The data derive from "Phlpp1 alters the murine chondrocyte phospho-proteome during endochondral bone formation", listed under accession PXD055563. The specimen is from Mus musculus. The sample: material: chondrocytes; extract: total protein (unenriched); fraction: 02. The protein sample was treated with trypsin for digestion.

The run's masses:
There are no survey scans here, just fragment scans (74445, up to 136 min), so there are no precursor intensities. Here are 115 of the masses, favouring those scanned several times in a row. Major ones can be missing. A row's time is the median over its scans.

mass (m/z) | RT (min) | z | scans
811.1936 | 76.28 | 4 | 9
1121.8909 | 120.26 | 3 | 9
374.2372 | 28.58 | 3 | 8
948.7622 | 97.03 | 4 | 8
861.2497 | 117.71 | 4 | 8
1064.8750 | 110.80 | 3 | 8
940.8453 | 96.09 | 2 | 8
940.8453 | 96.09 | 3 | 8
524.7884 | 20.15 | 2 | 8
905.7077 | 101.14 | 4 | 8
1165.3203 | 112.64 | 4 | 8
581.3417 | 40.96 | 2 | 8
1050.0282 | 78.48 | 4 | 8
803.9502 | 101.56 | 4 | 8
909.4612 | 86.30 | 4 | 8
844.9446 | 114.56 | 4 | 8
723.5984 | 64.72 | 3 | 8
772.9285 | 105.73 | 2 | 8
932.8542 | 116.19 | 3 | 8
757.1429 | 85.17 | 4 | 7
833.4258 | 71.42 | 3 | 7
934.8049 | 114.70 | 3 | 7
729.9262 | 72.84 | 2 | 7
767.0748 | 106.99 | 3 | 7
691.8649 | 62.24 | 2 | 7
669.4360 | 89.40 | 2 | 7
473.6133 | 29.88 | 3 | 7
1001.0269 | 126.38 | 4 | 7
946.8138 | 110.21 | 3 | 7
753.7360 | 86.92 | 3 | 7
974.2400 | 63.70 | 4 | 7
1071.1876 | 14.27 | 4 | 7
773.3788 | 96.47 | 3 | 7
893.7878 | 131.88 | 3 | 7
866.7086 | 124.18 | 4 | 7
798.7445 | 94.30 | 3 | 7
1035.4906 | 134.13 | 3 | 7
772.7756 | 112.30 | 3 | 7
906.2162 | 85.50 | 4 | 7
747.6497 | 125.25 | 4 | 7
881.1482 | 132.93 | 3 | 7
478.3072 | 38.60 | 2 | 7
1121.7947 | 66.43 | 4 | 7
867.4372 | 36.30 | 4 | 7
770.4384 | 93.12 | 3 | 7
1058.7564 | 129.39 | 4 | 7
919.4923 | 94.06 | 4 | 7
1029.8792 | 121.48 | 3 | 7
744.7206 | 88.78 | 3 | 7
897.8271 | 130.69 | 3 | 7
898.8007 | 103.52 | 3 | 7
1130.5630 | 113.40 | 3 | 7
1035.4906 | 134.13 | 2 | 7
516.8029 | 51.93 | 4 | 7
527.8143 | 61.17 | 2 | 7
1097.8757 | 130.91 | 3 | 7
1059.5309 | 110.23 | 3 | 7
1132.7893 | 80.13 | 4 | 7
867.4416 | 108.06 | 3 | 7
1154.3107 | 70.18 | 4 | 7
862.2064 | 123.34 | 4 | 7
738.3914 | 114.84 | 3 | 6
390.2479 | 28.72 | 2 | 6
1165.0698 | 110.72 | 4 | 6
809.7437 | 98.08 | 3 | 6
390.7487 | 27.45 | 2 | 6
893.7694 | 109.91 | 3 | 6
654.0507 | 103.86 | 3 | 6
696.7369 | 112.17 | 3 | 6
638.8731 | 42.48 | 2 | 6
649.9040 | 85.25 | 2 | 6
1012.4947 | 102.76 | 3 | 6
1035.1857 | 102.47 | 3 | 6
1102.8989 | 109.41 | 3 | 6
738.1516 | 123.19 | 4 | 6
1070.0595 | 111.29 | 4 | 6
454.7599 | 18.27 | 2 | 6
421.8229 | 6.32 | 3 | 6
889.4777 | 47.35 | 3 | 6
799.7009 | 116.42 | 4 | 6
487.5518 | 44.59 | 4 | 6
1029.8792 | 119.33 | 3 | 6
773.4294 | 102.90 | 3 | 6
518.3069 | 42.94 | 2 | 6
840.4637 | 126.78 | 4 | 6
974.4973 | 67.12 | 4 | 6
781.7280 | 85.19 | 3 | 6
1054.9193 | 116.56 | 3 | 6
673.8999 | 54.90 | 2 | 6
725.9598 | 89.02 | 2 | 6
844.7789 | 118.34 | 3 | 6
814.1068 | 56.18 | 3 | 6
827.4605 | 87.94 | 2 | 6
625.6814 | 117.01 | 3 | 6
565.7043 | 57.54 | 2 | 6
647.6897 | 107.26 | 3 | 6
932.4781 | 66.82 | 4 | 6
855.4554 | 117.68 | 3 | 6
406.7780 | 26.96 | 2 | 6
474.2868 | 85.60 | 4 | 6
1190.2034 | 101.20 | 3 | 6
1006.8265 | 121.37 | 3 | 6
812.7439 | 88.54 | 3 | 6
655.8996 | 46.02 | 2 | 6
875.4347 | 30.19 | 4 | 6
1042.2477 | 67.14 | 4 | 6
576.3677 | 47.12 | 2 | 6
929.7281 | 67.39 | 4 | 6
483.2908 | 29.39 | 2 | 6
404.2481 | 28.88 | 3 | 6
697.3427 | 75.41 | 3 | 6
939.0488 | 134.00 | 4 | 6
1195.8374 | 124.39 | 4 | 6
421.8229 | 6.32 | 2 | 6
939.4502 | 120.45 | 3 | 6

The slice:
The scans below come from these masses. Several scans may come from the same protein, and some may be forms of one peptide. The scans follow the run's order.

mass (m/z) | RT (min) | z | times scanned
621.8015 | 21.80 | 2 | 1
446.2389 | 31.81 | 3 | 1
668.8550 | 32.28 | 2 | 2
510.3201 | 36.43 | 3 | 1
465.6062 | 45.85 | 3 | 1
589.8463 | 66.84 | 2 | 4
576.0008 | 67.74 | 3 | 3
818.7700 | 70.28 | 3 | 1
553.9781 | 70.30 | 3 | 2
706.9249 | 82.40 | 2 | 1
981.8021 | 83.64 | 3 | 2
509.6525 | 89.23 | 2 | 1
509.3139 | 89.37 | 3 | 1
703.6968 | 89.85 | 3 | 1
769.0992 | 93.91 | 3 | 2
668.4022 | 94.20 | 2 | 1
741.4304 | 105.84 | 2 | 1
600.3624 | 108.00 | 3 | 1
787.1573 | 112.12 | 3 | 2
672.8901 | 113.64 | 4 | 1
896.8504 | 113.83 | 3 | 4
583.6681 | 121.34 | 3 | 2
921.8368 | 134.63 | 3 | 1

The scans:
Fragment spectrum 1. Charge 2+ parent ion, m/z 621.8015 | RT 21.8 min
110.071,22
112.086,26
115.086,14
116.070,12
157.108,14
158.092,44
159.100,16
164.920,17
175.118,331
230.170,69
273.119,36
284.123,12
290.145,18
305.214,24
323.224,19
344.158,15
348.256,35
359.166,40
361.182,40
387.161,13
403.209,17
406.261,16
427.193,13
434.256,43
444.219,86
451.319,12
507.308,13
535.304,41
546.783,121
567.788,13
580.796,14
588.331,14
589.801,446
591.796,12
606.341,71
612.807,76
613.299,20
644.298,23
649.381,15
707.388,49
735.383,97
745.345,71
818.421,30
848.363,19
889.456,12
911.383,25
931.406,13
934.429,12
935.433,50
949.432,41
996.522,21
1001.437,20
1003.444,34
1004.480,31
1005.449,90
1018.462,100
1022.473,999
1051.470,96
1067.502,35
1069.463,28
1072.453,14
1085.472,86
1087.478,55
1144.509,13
Candidate sequences: {"(tmtpro)-ETAEM(ox)ADR": "99%"}
Source protein: Ras association (RalGDS/AF-6) and pleckstrin homology domains 1 (Raph1, F2Z3U3)
Ion assignments: {"prec-CH4SO++": 589.801, "y(1)": 175.118, "b(4)": 735.383, "y(4)-CH4SO": 444.219, "b(3)": 606.341, "y(7)-CH4SO": 745.345, "a(4)": 707.388, "y(1)-NH3": 158.092, "b(1)": 434.256, "b(2)": 535.304, "y(3)": 361.182, "y(2)-NH3": 273.119, "b(7)-CH4SO": 1004.480, "b(5)-CH4SO": 818.421, "imm. R-NH3": 112.086, "intact tag": 305.214, "y(6)-CH4SO": 644.298, "y(2)": 290.145, "a(1)": 406.261, "y(3)-NH3": 344.158, "y(1)-H2O": 157.108, "b(3)-H2O": 588.331, "a(2)": 507.308, "b(6)-CH4SO": 889.456}

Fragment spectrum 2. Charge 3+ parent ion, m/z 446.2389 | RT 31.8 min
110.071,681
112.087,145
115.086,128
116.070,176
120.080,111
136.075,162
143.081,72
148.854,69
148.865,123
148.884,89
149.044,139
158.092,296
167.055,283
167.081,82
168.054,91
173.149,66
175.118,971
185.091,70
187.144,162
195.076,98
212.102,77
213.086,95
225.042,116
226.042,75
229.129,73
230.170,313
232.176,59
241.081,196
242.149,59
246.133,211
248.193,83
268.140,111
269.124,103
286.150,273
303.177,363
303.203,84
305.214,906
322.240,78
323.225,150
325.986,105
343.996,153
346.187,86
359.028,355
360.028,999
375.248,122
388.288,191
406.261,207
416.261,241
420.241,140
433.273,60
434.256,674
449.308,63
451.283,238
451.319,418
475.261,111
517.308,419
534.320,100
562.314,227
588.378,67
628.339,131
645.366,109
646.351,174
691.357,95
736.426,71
Candidate sequences: {"(tmtpro)-EQEETIQR": "99%"}
Source protein: Syntaxin-5 (Stx5, Q8K1E0)
Ion assignments: {"y(1)": 175.118, "intact tag": 305.214, "b(1)": 434.256, "y(4)": 517.308, "y(2)": 303.177, "y(1)-NH3": 158.092, "y(2)-NH3": 286.150, "y(3)": 416.261, "b(2)": 562.314, "a(1)": 406.261, "y(5)": 646.351, "imm. R-NH3": 112.087, "y(5)-H2O": 628.339, "a(2)": 534.320, "b(3)": 691.357}

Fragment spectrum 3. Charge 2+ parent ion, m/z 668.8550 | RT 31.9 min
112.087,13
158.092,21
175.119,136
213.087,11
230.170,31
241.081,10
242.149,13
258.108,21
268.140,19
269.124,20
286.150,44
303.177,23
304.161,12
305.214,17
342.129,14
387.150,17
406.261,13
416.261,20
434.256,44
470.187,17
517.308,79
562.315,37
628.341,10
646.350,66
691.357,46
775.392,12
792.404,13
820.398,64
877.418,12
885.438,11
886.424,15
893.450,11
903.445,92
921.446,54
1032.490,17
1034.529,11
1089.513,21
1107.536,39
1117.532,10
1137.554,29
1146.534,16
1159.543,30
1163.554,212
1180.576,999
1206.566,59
The same neutral mass as scan 2, in a different charge state and at about the same time. The peaks in common include scan 2's b(1), b(2), b(3), y(1), y(2), y(3), y(4) and y(5).
Candidate sequences: {"(tmtpro)-EQEETIQR": "99%"}
Source protein: Syntaxin-5 (Stx5, Q8K1E0)
Ion assignments: {"y(1)": 175.119, "y(7)": 903.445, "y(4)": 517.308, "y(5)": 646.350, "b(4)": 820.398, "b(5)": 921.446, "b(3)": 691.357, "y(2)-NH3": 286.150, "b(1)": 434.256, "b(2)": 562.315, "y(2)": 303.177, "y(1)-NH3": 158.092, "y(3)": 416.261, "int. QEE": 387.150, "intact tag": 305.214, "y(7)-NH3": 886.424, "a(4)": 792.404, "a(1)": 406.261, "imm. R-NH3": 112.087, "y(6)": 775.392, "y(7)-H2O": 885.438, "a(5)": 893.450, "b(6)": 1034.529, "y(5)-H2O": 628.341}

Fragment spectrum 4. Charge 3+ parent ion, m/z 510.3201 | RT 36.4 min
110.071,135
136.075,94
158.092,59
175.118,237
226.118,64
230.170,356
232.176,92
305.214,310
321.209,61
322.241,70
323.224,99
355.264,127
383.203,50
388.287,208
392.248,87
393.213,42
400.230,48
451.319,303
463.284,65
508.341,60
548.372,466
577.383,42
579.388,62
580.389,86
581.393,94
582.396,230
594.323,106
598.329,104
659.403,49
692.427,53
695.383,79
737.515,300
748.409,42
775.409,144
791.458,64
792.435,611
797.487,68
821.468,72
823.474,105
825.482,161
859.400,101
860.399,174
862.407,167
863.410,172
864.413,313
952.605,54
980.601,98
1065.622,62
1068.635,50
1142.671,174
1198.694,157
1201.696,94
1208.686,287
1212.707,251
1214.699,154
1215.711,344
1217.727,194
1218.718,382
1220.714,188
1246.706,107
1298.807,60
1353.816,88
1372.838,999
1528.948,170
Candidate sequences: {"(tmtpro)-K(tmtpro)PPPTPQR": "99%"}
Source protein: Ras association (RalGDS/AF-6) and pleckstrin homology domains 1 (Raph1, F2Z3U3)
Ion assignments: {"y(7)": 792.435, "intact tag": 305.214, "b(1)": 737.515, "y(1)": 175.118, "prec": 1528.948, "y(7)-NH3": 775.409, "y(5)": 598.329, "y(6)": 695.383, "y(1)-NH3": 158.092, "y(3)-NH3": 383.203, "y(3)": 400.230}

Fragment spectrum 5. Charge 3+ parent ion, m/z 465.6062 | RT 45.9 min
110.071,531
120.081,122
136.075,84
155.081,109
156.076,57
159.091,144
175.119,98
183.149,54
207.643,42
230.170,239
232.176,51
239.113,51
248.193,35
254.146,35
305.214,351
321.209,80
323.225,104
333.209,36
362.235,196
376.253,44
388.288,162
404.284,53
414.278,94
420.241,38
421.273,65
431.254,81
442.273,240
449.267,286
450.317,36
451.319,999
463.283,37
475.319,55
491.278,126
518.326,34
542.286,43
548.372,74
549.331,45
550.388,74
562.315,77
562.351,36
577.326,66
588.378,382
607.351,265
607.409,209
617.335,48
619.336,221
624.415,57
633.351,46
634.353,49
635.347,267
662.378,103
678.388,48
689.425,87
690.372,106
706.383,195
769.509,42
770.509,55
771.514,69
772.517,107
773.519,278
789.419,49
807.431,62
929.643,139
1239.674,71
Candidate sequences: {"(tmtpro)-GSWATHK(tmtpro)": "99%"}
Source protein: Methionine aminopeptidase 1 (Metap1, Q8BP48)
Ion assignments: {"y(1)": 451.319, "imm. H": 110.071, "y(2)": 588.378, "intact tag": 305.214, "b(2)": 449.267, "b(3)": 635.347, "a(3)": 607.351, "b(1)": 362.235, "b(4)": 706.383, "imm. W": 159.091, "y(3)": 689.425, "b(2)-H2O": 431.254, "a(2)": 421.273, "b(5)": 807.431, "int. TH": 239.113, "b(5)-H2O": 789.419, "a(4)": 678.388, "b(3)-H2O": 617.335}
Another precursor seems to contribute: (tmtpro)-GEAGAPGVK(tmtpro) (3+), giving b(2) 491.278, y(2) 550.388, b(3) 562.315, y(3) 607.409, b(4) 619.336, b(5) 690.372

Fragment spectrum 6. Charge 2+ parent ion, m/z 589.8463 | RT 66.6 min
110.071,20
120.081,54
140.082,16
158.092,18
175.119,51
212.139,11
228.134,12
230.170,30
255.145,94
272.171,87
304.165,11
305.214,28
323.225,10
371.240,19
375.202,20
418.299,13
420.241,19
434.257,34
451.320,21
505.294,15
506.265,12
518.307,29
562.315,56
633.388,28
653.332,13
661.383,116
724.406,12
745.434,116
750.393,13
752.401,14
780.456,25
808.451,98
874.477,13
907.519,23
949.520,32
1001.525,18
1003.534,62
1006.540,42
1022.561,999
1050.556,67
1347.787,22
Candidate sequences: {"(tmtpro)-EAGVFVPR": "99%"}
Source protein: ATP-citrate synthase (Acly, Q91V92)
Ion assignments: {"y(7)": 745.434, "b(4)": 661.383, "b(5)": 808.451, "y(2)-NH3": 255.145, "y(2)": 272.171, "b(3)": 562.315, "imm. F": 120.081, "y(1)": 175.119, "b(1)": 434.257, "y(4)": 518.307, "a(4)": 633.388, "intact tag": 305.214, "a(5)": 780.456, "b(6)": 907.519, "int. AGVF": 375.202, "y(3)": 371.240, "y(1)-NH3": 158.092, "b(2)": 505.294, "int. AGV": 228.134, "int. GVF": 304.165}

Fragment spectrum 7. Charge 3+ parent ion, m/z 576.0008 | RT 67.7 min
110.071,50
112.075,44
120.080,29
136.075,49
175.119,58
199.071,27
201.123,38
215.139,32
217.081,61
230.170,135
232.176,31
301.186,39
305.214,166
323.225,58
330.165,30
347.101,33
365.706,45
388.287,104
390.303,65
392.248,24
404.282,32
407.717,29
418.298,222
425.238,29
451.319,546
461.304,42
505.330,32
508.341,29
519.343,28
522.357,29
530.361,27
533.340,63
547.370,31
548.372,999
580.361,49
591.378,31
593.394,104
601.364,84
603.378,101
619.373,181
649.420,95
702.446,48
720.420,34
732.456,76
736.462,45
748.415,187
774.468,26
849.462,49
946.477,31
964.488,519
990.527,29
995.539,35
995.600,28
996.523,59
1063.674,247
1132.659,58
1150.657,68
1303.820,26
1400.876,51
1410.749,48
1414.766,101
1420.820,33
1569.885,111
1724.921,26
Candidate sequences: {"(tmtpro)-LNSETDITPK(tmtpro)": "98%"}
Source protein: Myoferlin (Myof, Q69ZN7)
Ion assignments: {"y(2)": 548.372, "y(1)": 451.319, "b(6)": 964.488, "b(1)": 418.298, "b(4)": 748.415, "b(3)": 619.373, "intact tag": 305.214, "y(3)": 649.420, "b(3)-H2O": 601.364, "a(1)": 390.303, "int. SE": 217.081, "b(5)": 849.462, "a(4)": 720.420, "int. IT": 215.139, "a(3)": 591.378, "b(6)-H2O": 946.477, "int. TDI": 330.165, "y(2)-H2O": 530.361, "int. SE-H2O": 199.071}

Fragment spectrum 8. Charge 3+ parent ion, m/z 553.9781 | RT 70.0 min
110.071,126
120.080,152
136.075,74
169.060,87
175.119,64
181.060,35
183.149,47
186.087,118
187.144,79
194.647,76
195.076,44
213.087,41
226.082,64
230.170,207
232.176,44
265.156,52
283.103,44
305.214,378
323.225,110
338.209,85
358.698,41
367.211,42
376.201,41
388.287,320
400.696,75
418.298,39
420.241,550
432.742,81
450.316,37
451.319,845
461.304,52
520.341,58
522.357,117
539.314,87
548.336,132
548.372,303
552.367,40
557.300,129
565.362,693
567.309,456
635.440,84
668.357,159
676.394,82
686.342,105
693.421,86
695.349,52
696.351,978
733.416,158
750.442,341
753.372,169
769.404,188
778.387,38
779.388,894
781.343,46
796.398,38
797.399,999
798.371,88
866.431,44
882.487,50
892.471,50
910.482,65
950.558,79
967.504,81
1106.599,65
Candidate sequences: {"(tmtpro)-DFETIGQNK(tmtpro)": "99%"}
Source protein: Myoferlin (Myof, Q69ZN7)
Ion assignments: {"b(4)": 797.399, "b(3)": 696.351, "b(4)-H2O": 779.388, "y(1)": 451.319, "y(2)": 565.362, "b(1)": 420.241, "b(2)": 567.309, "intact tag": 305.214, "y(4)": 750.442, "a(4)": 769.404, "a(3)": 668.357, "y(4)-NH3": 733.416, "imm. F": 120.080, "y(2)-NH3": 548.336, "int. GQ": 186.087, "a(2)": 539.314, "y(3)": 693.421, "y(3)-NH3": 676.394, "b(6)": 967.504, "b(5)": 910.482, "b(5)-H2O": 892.471, "a(5)": 882.487, "y(4)-NH3++": 367.211}

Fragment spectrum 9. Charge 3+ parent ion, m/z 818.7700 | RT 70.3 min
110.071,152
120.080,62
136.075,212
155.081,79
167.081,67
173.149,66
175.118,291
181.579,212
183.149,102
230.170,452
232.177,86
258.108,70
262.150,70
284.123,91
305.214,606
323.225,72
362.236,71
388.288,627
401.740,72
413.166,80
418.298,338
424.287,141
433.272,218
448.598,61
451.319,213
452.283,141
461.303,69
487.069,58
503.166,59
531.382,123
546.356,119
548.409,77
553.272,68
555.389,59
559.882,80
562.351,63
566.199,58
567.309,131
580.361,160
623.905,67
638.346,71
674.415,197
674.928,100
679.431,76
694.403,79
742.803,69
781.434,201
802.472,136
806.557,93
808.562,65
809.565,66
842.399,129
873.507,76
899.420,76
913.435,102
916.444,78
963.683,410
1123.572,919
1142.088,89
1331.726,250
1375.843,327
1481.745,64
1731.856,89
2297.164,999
Candidate sequences: {"(tmtpro)-FDATC(cam)K(tmtpro)PLASTTQYSR": "99%"}
Source protein: Myoferlin (Myof, Q69ZN7)
Ion assignments: {"y(10)": 1123.572, "intact tag": 305.214, "y(1)": 175.118, "b(6)": 1331.726, "imm. Y": 136.075, "a(1)": 424.287, "b(1)": 452.283, "b(2)": 567.309, "y(7)": 842.399, "y(8)": 913.435, "b(5)": 899.420, "b(3)": 638.346, "y(2)": 262.150, "y(4)": 553.272, "imm. F": 120.080}
Another precursor seems to contribute: (tmtpro)-QLQQAQEAGMEEEVEK(tmtpro) (3+), giving y(1) 451.319, b(2) 546.356, y(2) 580.361, b(3) 674.415, y(3) 679.431, b(4) 802.472, b(5) 873.507

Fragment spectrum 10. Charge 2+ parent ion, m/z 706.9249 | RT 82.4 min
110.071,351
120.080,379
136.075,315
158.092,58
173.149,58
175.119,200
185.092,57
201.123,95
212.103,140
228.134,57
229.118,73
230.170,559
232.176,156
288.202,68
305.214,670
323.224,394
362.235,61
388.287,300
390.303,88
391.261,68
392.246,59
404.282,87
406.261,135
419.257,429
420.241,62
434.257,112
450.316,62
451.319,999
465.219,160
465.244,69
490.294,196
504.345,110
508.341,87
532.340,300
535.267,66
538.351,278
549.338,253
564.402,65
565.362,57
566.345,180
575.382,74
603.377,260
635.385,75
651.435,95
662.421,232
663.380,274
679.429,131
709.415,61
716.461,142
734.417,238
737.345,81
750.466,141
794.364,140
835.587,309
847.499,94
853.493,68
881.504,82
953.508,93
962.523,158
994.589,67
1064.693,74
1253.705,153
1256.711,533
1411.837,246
Candidate sequences: {"(tmtpro)-NLMALDK(tmtpro)": "99%"}
Source protein: Myoferlin (Myof, Q69ZN7)
Ion assignments: {"y(1)": 451.319, "intact tag": 305.214, "b(1)": 419.257, "b(2)": 532.340, "b(3)": 663.380, "b(4)": 734.417, "y(2)": 566.345, "b(6)": 962.523, "y(4)": 750.466, "y(3)": 679.429, "a(2)": 504.345, "b(5)": 847.499, "y(5)": 881.504, "a(3)": 635.385, "a(1)": 391.261, "y(6)": 994.589}

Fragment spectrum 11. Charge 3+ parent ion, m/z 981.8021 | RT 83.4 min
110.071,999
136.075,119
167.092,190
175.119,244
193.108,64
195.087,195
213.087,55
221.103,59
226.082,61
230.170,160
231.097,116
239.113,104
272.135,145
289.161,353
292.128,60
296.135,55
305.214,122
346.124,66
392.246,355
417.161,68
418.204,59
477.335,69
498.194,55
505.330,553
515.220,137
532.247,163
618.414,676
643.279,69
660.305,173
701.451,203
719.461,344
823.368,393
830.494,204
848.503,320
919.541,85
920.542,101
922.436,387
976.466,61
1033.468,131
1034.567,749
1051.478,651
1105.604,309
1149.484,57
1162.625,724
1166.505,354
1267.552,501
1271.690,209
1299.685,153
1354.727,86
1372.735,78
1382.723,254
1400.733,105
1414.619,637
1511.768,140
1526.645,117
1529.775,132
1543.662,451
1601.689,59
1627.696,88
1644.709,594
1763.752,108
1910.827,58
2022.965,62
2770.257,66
Candidate sequences: {"(tmtpro)-SLLTEADAGHTEFTDEVYQNENR": "99%"}
Source protein: Myoferlin (Myof, Q69ZN7)
Ion assignments: {"imm. H": 110.071, "b(7)": 1034.567, "b(9)": 1162.625, "b(3)": 618.414, "y(8)": 1051.478, "y(11)": 1414.619, "y(13)": 1644.709, "b(2)": 505.330, "y(10)": 1267.552, "y(12)": 1543.662, "y(6)": 823.368, "y(7)": 922.436, "b(1)": 392.246, "y(9)": 1166.505, "y(2)": 289.161, "b(4)": 719.461, "b(5)": 848.503, "b(8)": 1105.604, "b(11)-H2O": 1382.723, "y(1)": 175.119, "a(10)": 1271.690, "b(5)-H2O": 830.494, "b(4)-H2O": 701.451, "int. GH": 195.087, "int. GH-CO": 167.092, "y(5)": 660.305, "y(4)": 532.247, "b(10)": 1299.685, "y(2)-NH3": 272.135, "b(12)-H2O": 1511.768, "y(4)-NH3": 515.220, "b(12)": 1529.775, "y(8)-H2O": 1033.468, "intact tag": 305.214, "imm. Y": 136.075, "y(12)-NH3": 1526.645, "int. TE": 231.097, "y(14)-H2O": 1763.752, "b(11)": 1400.733, "int. HT": 239.113, "y(13)-NH3": 1627.696, "b(6)": 919.541, "a(11)": 1372.735, "a(2)": 477.335, "y(5)-NH3": 643.279, "int. TEAD": 417.161, "int. TDE": 346.124, "int. YQ": 292.128, "y(3)": 418.204, "int. HT-H2O": 221.103, "y(9)-NH3": 1149.484, "int. TE-H2O": 213.087, "int. GHT": 296.135}

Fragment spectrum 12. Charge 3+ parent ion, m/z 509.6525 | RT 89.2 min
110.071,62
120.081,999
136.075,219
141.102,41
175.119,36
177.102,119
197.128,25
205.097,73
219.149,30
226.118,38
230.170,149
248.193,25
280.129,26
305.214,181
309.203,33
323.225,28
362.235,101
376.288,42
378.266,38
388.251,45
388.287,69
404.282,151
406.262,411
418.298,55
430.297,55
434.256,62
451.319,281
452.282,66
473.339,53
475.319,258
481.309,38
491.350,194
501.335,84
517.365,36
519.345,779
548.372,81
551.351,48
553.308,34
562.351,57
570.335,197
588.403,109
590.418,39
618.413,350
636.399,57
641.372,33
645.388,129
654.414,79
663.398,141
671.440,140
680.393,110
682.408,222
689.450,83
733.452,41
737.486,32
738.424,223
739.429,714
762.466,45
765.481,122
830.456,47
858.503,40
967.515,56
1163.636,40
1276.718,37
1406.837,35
Candidate sequences: {"(tmtpro)-VAITVPAPQLGR picked at isotope +1": "99%"}
Source protein: Phosphatidylinositol 3,4,5-trisphosphate 5-phosphatase 2 (Inppl1, Q6P549)
Ion assignments: {"y(7) isotope": 739.429, "b(2)": 475.319, "y(7)": 738.424, "y(5)": 570.335, "intact tag": 305.214, "b(1)": 404.282, "b(4)-H2O": 671.440, "b(3)": 588.403, "b(4)": 689.450, "a(1)": 376.288, "y(1)": 175.119, "y(5)-NH3": 553.308, "y(6)": 641.372}

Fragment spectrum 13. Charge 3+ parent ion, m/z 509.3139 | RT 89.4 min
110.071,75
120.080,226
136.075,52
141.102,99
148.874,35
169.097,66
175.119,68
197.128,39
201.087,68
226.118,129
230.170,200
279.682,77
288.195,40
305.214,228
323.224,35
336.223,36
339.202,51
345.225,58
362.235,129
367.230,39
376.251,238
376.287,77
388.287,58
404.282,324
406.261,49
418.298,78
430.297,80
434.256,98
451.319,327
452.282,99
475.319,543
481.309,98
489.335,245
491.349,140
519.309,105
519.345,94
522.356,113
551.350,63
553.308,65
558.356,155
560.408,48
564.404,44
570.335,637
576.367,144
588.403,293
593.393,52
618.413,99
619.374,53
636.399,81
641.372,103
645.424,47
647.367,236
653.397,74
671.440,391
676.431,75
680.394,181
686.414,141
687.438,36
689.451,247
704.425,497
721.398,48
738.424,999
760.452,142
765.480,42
Candidate sequences: {"(tmtpro)-VAITVPAPQLGR": "90%"}
Source protein: Phosphatidylinositol 3,4,5-trisphosphate 5-phosphatase 2 (Inppl1, Q6P549)
Ion assignments: {"y(7)": 738.424, "y(5)": 570.335, "b(2)": 475.319, "b(4)-H2O": 671.440, "b(1)": 404.282, "b(3)": 588.403, "b(4)": 689.451, "intact tag": 305.214, "int. PQ": 226.118, "y(6)": 641.372, "int. PA-CO": 141.102, "a(1)": 376.287, "y(1)": 175.119, "int. PA": 169.097, "y(5)-NH3": 553.308, "y(3)": 345.225, "int. PQL": 339.202, "y(7)-NH3": 721.398, "a(3)": 560.408, "int. VP": 197.128}

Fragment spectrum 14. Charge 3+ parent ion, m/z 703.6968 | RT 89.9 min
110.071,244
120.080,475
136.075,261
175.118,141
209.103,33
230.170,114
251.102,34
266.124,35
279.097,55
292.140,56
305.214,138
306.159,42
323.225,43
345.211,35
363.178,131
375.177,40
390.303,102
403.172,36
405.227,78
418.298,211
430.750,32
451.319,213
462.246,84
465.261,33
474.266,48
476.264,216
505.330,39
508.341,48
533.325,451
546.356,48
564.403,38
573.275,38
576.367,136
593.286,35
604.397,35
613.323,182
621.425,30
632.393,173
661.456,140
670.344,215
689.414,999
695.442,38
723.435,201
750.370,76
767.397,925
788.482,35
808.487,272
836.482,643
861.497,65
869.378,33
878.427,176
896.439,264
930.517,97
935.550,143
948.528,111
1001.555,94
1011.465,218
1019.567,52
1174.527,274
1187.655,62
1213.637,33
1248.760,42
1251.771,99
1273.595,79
Candidate sequences: {"(tmtpro)-IDVGFVYDEPGHAVMR": "99%"}
Source protein: Myoferlin (Myof, Q69ZN7)
Ion assignments: {"b(4)": 689.414, "y(7)": 767.397, "b(5)": 836.482, "imm. F": 120.080, "b(2)": 533.325, "y(10)": 1174.527, "a(5)": 808.487, "y(8)": 896.439, "imm. Y": 136.075, "imm. H": 110.071, "y(9)": 1011.465, "y(4)": 476.264, "y(6)": 670.344, "b(1)": 418.298, "y(5)": 613.323, "y(8)-H2O": 878.427, "b(3)": 632.393, "b(6)": 935.550, "y(1)": 175.118, "intact tag": 305.214, "int. PGHA": 363.178, "a(1)": 390.303, "int. PGHAV": 462.246, "y(11)": 1273.595, "y(3)": 405.227, "y(7)-NH3": 750.370, "int. PGH": 292.140, "int. YD": 279.097, "y(2)": 306.159, "a(2)": 505.330, "int. GHA": 266.124, "int. PGHAVM": 593.286, "a(3)": 604.397, "int. YD-CO": 251.102, "int. HA": 209.103, "b(8)": 1213.637}

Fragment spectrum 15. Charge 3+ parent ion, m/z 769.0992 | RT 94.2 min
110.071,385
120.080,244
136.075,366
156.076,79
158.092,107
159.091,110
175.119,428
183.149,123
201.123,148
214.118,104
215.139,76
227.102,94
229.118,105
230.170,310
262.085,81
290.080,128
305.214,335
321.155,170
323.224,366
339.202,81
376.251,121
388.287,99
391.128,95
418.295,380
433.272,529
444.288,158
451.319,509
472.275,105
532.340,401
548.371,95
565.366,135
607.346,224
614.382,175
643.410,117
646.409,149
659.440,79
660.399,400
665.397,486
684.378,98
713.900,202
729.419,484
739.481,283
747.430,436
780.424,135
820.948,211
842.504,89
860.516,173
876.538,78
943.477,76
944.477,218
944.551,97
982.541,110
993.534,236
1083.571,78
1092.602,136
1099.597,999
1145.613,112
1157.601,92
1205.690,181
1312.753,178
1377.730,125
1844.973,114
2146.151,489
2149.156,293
Candidate sequences: {"(tmtpro)-RPLQEGDIVNVDITLYR": "99%"}
Source protein: Methionine aminopeptidase 1 (Metap1, Q8BP48)
Ion assignments: {"y(5)": 665.397, "y(1)": 175.119, "imm. Y": 136.075, "intact tag": 305.214, "y(8)": 993.534, "b(8)++": 607.346, "b(12)++": 820.948, "b(10)++": 713.900, "y(10)": 1205.690, "b(9)": 1312.753, "y(2)-NH3": 321.155, "y(9)": 1092.602, "y(6)": 780.424, "y(12)": 1377.730, "y(16)": 1844.973, "y(1)-NH3": 158.092, "int. PLQ": 339.202, "b(7)-NH3": 1083.571}

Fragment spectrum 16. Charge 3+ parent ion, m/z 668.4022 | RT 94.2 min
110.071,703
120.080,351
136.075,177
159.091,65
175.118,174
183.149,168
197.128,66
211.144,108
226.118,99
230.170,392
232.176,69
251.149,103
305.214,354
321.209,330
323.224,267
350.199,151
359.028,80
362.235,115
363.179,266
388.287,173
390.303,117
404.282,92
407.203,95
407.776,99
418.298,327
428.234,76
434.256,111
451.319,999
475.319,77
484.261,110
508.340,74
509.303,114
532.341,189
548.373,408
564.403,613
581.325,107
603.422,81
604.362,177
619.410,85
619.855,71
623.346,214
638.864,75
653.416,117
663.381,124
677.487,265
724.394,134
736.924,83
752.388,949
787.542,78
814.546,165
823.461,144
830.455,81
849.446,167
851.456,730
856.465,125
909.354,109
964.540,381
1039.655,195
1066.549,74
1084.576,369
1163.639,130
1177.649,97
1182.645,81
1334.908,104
Candidate sequences: {"(tmtpro)-GFNEVIPQHLLK(tmtpro)": "99%"}
Source protein: E3 ubiquitin-protein ligase SMURF2 (Smurf2, A2A5Z6)
Ion assignments: {"y(1)": 451.319, "b(4)": 752.388, "b(5)": 851.456, "imm. H": 110.071, "y(2)": 564.403, "b(6)": 964.540, "intact tag": 305.214, "imm. F": 120.080, "int. PQH": 363.179, "y(3)": 677.487, "b(3)": 623.346, "y(6)": 1039.655, "int. IP-CO": 183.149, "y(4)": 814.546, "a(5)": 823.461, "a(4)": 724.394, "b(1)": 362.235, "b(2)": 509.303, "int. IP": 211.144, "int. HL": 251.149, "int. PQ": 226.118, "y(4)++": 407.776}

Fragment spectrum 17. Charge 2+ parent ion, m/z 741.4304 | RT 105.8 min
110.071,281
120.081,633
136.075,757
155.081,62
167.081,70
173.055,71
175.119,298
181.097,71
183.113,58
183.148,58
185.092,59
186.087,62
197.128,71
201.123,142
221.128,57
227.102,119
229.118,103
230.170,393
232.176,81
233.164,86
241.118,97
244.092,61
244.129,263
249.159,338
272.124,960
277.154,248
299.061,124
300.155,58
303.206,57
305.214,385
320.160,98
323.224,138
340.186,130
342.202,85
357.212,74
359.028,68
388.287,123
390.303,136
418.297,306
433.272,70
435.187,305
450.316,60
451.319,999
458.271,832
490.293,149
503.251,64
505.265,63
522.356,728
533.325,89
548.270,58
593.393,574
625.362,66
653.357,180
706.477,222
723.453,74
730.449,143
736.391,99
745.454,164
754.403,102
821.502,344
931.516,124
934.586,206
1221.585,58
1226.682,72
Candidate sequences: {"DGVYILDLAAK(tmtpro)": "99%"}
Source protein: ATP-citrate synthase (Acly, Q91V92)
Ion assignments: {"y(1)": 451.319, "b(3)": 272.124, "imm. Y": 136.075, "y(2)": 522.356, "y(3)": 593.393, "intact tag": 305.214, "y(5)": 821.502, "int. YI-CO": 249.159, "b(4)": 435.187, "a(3)": 244.129, "int. YI": 277.154, "y(4)": 706.477, "y(6)": 934.586, "int. LD-CO": 201.123, "int. LD": 229.118, "int. GVY": 320.160, "int. ILD": 342.202, "b(2)": 173.055, "int. YILD": 505.265, "int. DLA": 300.155, "b(5)": 548.270}

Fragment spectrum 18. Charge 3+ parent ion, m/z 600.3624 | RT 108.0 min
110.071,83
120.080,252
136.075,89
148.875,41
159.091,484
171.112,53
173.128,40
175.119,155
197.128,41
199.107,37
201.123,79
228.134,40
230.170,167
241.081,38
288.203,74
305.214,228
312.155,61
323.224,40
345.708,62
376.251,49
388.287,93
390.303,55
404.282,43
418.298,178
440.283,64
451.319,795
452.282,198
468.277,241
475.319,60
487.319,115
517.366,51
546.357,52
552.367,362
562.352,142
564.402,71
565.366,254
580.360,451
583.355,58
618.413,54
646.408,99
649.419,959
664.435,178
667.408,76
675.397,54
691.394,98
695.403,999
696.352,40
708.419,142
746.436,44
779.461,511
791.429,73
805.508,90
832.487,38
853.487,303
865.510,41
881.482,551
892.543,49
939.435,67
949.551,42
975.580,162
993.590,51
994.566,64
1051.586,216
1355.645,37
Candidate sequences: {"(tmtpro)-YLNWIGVPTK(tmtpro)": "99%"}
Source protein: 6-phosphofructo-2-kinase/fructose-2,6-bisphosphatase 2 (Pfkfb2, P70265)
Ion assignments: {"b(3)": 695.403, "y(3)": 649.419, "y(1)": 451.319, "b(4)": 881.482, "imm. W": 159.091, "y(2)": 552.367, "a(4)": 853.487, "b(1)": 468.277, "intact tag": 305.214, "b(6)": 1051.586, "y(5)": 805.508, "imm. Y": 136.075, "a(3)": 667.408, "b(5)": 994.566, "a(1)": 440.283, "int. IG": 171.112, "int. VP": 197.128, "int. LN": 228.134, "int. PT": 199.107}
Another precursor seems to contribute: (tmtpro)-FIVDLTVQEK(tmtpro) (3+), giving b(2) 565.366, y(2) 580.360, b(3) 664.435, y(3) 708.419, b(4) 779.461, b(5) 892.543, b(6) 993.590

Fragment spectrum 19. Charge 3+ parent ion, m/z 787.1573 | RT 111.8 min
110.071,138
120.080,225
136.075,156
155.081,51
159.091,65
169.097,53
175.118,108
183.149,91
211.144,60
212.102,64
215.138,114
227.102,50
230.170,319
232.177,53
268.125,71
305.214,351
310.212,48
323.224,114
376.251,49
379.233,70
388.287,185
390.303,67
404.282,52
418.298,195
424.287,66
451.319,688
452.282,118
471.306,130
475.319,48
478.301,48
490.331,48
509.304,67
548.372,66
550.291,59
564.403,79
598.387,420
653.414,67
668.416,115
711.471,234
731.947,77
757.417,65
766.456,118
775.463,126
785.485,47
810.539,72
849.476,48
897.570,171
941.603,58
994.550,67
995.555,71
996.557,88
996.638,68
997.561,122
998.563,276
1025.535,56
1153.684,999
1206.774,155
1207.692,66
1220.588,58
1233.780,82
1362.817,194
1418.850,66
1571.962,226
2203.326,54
Candidate sequences: {"(tmtpro)-FGK(tmtpro)PDPIVSVIFK(tmtpro)": "99%"}
Source protein: Myoferlin (Myof, Q69ZN7)
Ion assignments: {"b(5)": 1153.684, "y(1)": 451.319, "y(2)": 598.387, "intact tag": 305.214, "y(3)": 711.471, "imm. F": 120.080, "y(5)": 897.570, "y(8)": 1206.774, "b(3)++": 471.306, "b(9)++": 775.463, "b(9)-H2O++": 766.456, "b(1)": 452.282, "int. PI-CO": 183.149, "b(8)++": 731.947, "y(4)": 810.539, "y(6)": 996.638, "b(2)": 509.304, "a(1)": 424.287, "y(10)": 1418.850, "int. PI": 211.144, "b(3)": 941.603, "int. GK(tmtpro)": 490.331, "int. PIV": 310.212}

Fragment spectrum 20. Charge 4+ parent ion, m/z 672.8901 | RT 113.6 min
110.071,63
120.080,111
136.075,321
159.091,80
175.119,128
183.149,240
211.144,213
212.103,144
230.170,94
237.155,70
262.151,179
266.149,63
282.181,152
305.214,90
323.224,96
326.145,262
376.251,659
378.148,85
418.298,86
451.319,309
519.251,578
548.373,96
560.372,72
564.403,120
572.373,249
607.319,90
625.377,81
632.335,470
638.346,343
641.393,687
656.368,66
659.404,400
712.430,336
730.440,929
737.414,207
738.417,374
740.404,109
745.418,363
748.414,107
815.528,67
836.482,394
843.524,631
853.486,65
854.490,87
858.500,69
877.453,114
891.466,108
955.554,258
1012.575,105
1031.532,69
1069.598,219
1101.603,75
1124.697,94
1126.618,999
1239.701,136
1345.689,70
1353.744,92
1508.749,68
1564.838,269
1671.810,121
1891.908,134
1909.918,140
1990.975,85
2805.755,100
Candidate sequences: {"(tmtpro)-APVSALPLAPNNLGGGPIILGAESR": "99%"}
Source protein: Syntaxin-5 (Stx5, Q8K1E0)
Ion assignments: {"y(12)": 1126.618, "b(5)": 730.440, "b(4)-H2O": 641.393, "b(1)": 376.251, "b(6)": 843.524, "y(5)": 519.251, "y(6)": 632.335, "b(4)": 659.404, "y(7)": 745.418, "b(5)-H2O": 712.430, "y(16)": 1564.838, "int. PNN": 326.145, "y(9)": 955.554, "b(3)": 572.373, "int. LP-CO": 183.149, "y(11)": 1069.598, "int. LP": 211.144, "y(2)": 262.151, "int. ALP": 282.181, "int. PN": 212.103, "y(13)": 1239.701, "y(1)": 175.119, "y(10)": 1012.575, "b(9)": 1124.697, "y(14)": 1353.744, "intact tag": 305.214, "int. PLAPNN": 607.319, "y(8)": 858.500, "a(6)": 815.528}
Another precursor seems to contribute: (tmtpro)-GIGTDEATIIDIVTHR (3+), giving y(5) 625.377, y(6) 740.404, b(5) 748.414, y(7) 853.486, b(6) 877.453

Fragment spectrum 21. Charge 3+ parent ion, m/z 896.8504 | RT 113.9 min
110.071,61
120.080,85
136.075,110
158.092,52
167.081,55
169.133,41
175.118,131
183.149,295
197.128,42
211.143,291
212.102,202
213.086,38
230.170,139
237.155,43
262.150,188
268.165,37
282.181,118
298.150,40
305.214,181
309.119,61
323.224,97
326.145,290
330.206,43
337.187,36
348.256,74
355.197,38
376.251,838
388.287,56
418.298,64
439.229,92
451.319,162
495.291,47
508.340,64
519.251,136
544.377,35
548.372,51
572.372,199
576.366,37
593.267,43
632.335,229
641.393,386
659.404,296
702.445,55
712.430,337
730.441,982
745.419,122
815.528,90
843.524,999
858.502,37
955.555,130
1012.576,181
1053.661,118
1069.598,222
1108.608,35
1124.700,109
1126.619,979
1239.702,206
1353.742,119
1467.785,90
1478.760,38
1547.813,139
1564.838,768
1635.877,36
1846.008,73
Same neutral mass as scan 20, in a different charge state and at about the same time. Shared peaks include scan 20's y(8), y(9), y(10), y(11), y(12), y(13), y(14) and y(16).
Candidate sequences: {"(tmtpro)-APVSALPLAPNNLGGGPIILGAESR": "99%"}
Source protein: Syntaxin-5 (Stx5, Q8K1E0)
Ion assignments: {"b(6)": 843.524, "b(5)": 730.441, "y(12)": 1126.619, "b(1)": 376.251, "y(16)": 1564.838, "b(4)-H2O": 641.393, "b(5)-H2O": 712.430, "b(4)": 659.404, "int. LP-CO": 183.149, "int. LP": 211.143, "int. PNN": 326.145, "y(6)": 632.335, "y(11)": 1069.598, "y(13)": 1239.702, "int. PN": 212.102, "b(3)": 572.372, "y(2)": 262.150, "intact tag": 305.214, "y(10)": 1012.576, "y(16)-NH3": 1547.813, "y(5)": 519.251, "y(1)": 175.118, "y(9)": 955.555, "y(7)": 745.419, "y(14)": 1353.742, "b(8)": 1053.661, "int. ALP": 282.181, "b(9)": 1124.700, "int. PNNL": 439.229, "a(6)": 815.528, "y(15)": 1467.785, "a(1)": 348.256, "y(19)": 1846.008, "a(5)": 702.445, "y(1)-NH3": 158.092, "int. PV": 197.128, "int. PV-CO": 169.133, "int. PVSA": 355.197, "y(8)": 858.502, "int. GPI": 268.165, "y(17)": 1635.877, "a(3)": 544.377}

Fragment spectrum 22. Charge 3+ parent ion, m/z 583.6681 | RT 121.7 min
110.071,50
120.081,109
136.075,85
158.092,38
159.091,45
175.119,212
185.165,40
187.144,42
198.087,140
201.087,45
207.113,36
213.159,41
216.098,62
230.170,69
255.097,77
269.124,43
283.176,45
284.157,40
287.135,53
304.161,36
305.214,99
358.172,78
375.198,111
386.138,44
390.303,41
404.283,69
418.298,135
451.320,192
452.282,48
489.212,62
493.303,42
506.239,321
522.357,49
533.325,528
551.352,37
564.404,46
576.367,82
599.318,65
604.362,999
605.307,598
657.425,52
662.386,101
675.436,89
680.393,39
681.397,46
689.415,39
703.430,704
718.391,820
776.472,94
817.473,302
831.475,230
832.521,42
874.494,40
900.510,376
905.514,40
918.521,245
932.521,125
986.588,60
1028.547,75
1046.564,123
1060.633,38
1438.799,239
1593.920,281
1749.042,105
Candidate sequences: {"(tmtpro)-LDAVNTLLVMAER": "99%"}
Source protein: Myoferlin (Myof, Q69ZN7)
Ion assignments: {"b(3)": 604.362, "y(6)": 718.391, "b(4)": 703.430, "y(5)": 605.307, "b(2)": 533.325, "b(6)-H2O": 900.510, "y(4)": 506.239, "b(5)": 817.473, "b(6)": 918.521, "y(7)": 831.475, "y(1)": 175.119, "int. NT-H2O": 198.087, "b(1)": 418.298, "y(8)": 932.521, "y(9)": 1046.564, "y(3)": 375.198, "intact tag": 305.214, "a(4)": 675.436, "a(3)": 576.367, "y(3)-NH3": 358.172, "y(9)-H2O": 1028.547, "int. NT": 216.098, "y(4)-NH3": 489.212, "y(2)-NH3": 287.135, "int. AE": 201.087, "a(1)": 390.303, "int. LV": 213.159, "int. LV-CO": 185.165, "y(1)-NH3": 158.092, "y(2)": 304.161}

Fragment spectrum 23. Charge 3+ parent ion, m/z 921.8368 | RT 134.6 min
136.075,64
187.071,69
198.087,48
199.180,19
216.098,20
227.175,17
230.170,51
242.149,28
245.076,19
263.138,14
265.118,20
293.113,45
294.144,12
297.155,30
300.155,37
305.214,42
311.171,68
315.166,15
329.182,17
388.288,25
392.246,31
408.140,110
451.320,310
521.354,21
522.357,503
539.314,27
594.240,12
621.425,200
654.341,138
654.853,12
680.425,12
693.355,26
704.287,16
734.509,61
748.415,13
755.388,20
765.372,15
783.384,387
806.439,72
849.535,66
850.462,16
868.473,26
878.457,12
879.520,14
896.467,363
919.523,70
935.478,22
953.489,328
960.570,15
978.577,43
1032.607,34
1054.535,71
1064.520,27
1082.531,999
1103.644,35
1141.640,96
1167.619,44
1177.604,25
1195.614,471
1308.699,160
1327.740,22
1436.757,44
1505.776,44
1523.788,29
Candidate sequences: {"(tmtpro)-SFDELGEIIQSVYEDLVAK(tmtpro)": "99%"}
Source protein: ATP-citrate synthase (Acly, Q91V92)
Ion assignments: {"b(7)": 1082.531, "y(2)": 522.357, "b(8)": 1195.614, "b(4)": 783.384, "b(5)": 896.467, "b(6)": 953.489, "y(1)": 451.320, "y(3)": 621.425, "b(9)": 1308.699, "b(3)": 654.341, "int. YED": 408.140, "y(7)": 1141.640, "a(7)": 1054.535, "int. GE": 187.071, "int. IQS-H2O": 311.171, "y(5)": 849.535, "imm. Y": 136.075, "y(4)": 734.509, "int. QS-H2O": 198.087, "int. YE": 293.113, "b(10)": 1436.757, "a(8)": 1167.619, "b(11)-H2O": 1505.776, "y(6)": 978.577, "intact tag": 305.214, "int. ELG": 300.155, "b(1)": 392.246, "int. QSV-H2O": 297.155, "b(11)": 1523.788, "int. IQ": 242.149, "b(7)-H2O": 1064.520, "b(2)": 539.314, "a(5)": 868.473, "b(8)-H2O": 1177.604, "b(6)-H2O": 935.478, "y(9)": 1327.740, "int. QS": 216.098, "a(4)": 755.388, "int. YE-CO": 265.118, "int. DE": 245.076, "int. II-CO": 199.180, "int. IQS": 329.182, "int. II": 227.175, "int. QSV": 315.166, "y(6)-H2O": 960.570, "b(4)-H2O": 765.372, "int. VY": 263.138, "b(5)-H2O": 878.457}
Another precursor seems to contribute: (tmtpro)-MADAIILAIAGGQELLAQTQK(tmtpro) (3+), giving y(3) 680.425, b(4) 693.355, b(5) 806.439, y(5) 879.520, b(6) 919.523, b(7) 1032.607, b(8) 1103.644

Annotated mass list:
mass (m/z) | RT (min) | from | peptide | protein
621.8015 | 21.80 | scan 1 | (tmtpro)-ETAEM(ox)ADR | Raph1
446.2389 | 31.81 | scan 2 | (tmtpro)-EQEETIQR | Stx5
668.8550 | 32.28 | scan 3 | (tmtpro)-EQEETIQR | Stx5
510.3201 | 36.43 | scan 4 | (tmtpro)-K(tmtpro)PPPTPQR | Raph1
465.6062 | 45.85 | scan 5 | (tmtpro)-GSWATHK(tmtpro) | Metap1
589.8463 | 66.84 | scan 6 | (tmtpro)-EAGVFVPR | Acly
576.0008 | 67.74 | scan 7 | (tmtpro)-LNSETDITPK(tmtpro) | Myof
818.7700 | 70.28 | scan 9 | (tmtpro)-FDATC(cam)K(tmtpro)PLASTTQYSR | Myof
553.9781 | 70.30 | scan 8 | (tmtpro)-DFETIGQNK(tmtpro) | Myof
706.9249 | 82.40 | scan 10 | (tmtpro)-NLMALDK(tmtpro) | Myof
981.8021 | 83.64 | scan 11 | (tmtpro)-SLLTEADAGHTEFTDEVYQNENR | Myof
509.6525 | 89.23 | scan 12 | (tmtpro)-VAITVPAPQLGR picked at isotope +1 | Inppl1
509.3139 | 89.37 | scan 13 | (tmtpro)-VAITVPAPQLGR | Inppl1
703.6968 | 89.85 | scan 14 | (tmtpro)-IDVGFVYDEPGHAVMR | Myof
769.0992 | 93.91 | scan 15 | (tmtpro)-RPLQEGDIVNVDITLYR | Metap1
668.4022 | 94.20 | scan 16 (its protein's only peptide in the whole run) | (tmtpro)-GFNEVIPQHLLK(tmtpro) | Smurf2 (rests on one peptide)
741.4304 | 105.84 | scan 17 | DGVYILDLAAK(tmtpro) | Acly
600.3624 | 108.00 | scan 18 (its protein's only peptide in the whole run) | (tmtpro)-YLNWIGVPTK(tmtpro) | Pfkfb2 (rests on one peptide)
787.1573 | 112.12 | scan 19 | (tmtpro)-FGK(tmtpro)PDPIVSVIFK(tmtpro) | Myof
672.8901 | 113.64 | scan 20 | (tmtpro)-APVSALPLAPNNLGGGPIILGAESR | Stx5
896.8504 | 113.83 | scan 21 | (tmtpro)-APVSALPLAPNNLGGGPIILGAESR | Stx5
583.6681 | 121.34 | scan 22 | (tmtpro)-LDAVNTLLVMAER | Myof
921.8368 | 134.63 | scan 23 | (tmtpro)-SFDELGEIIQSVYEDLVAK(tmtpro) | Acly

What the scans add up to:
- Scans 1 and 4: 2 peptides of Ras association (RalGDS/AF-6) and pleckstrin homology domains 1 (Raph1, F2Z3U3). These scans cover residues 373-380 and 985-992 of its 1266 residues.
- Scans 2, 3, 20 and 21: 2 peptides of Syntaxin-5 (Stx5, Q8K1E0). These scans cover residues 214-238 and 296-303 of its 355 residues.
- Scans 5 and 15: 2 peptides of Methionine aminopeptidase 1 (Metap1, Q8BP48). These scans cover residues 43-49 and 209-225 of its 386 residues.
- Scans 6, 17 and 23: 3 peptides of ATP-citrate synthase (Acly, Q91V92). These scans cover residues 210-220 and 771-797 of its 1091 residues.
- Scans 7, 8, 9, 10, 11, 14, 19 and 22: 8 peptides of Myoferlin (Myof, Q69ZN7). These scans cover residues 17-29, 71-79, 282-297, 593-608, 641-653, 905-927, 1137-1143 and 1225-1234 of its 2048 residues.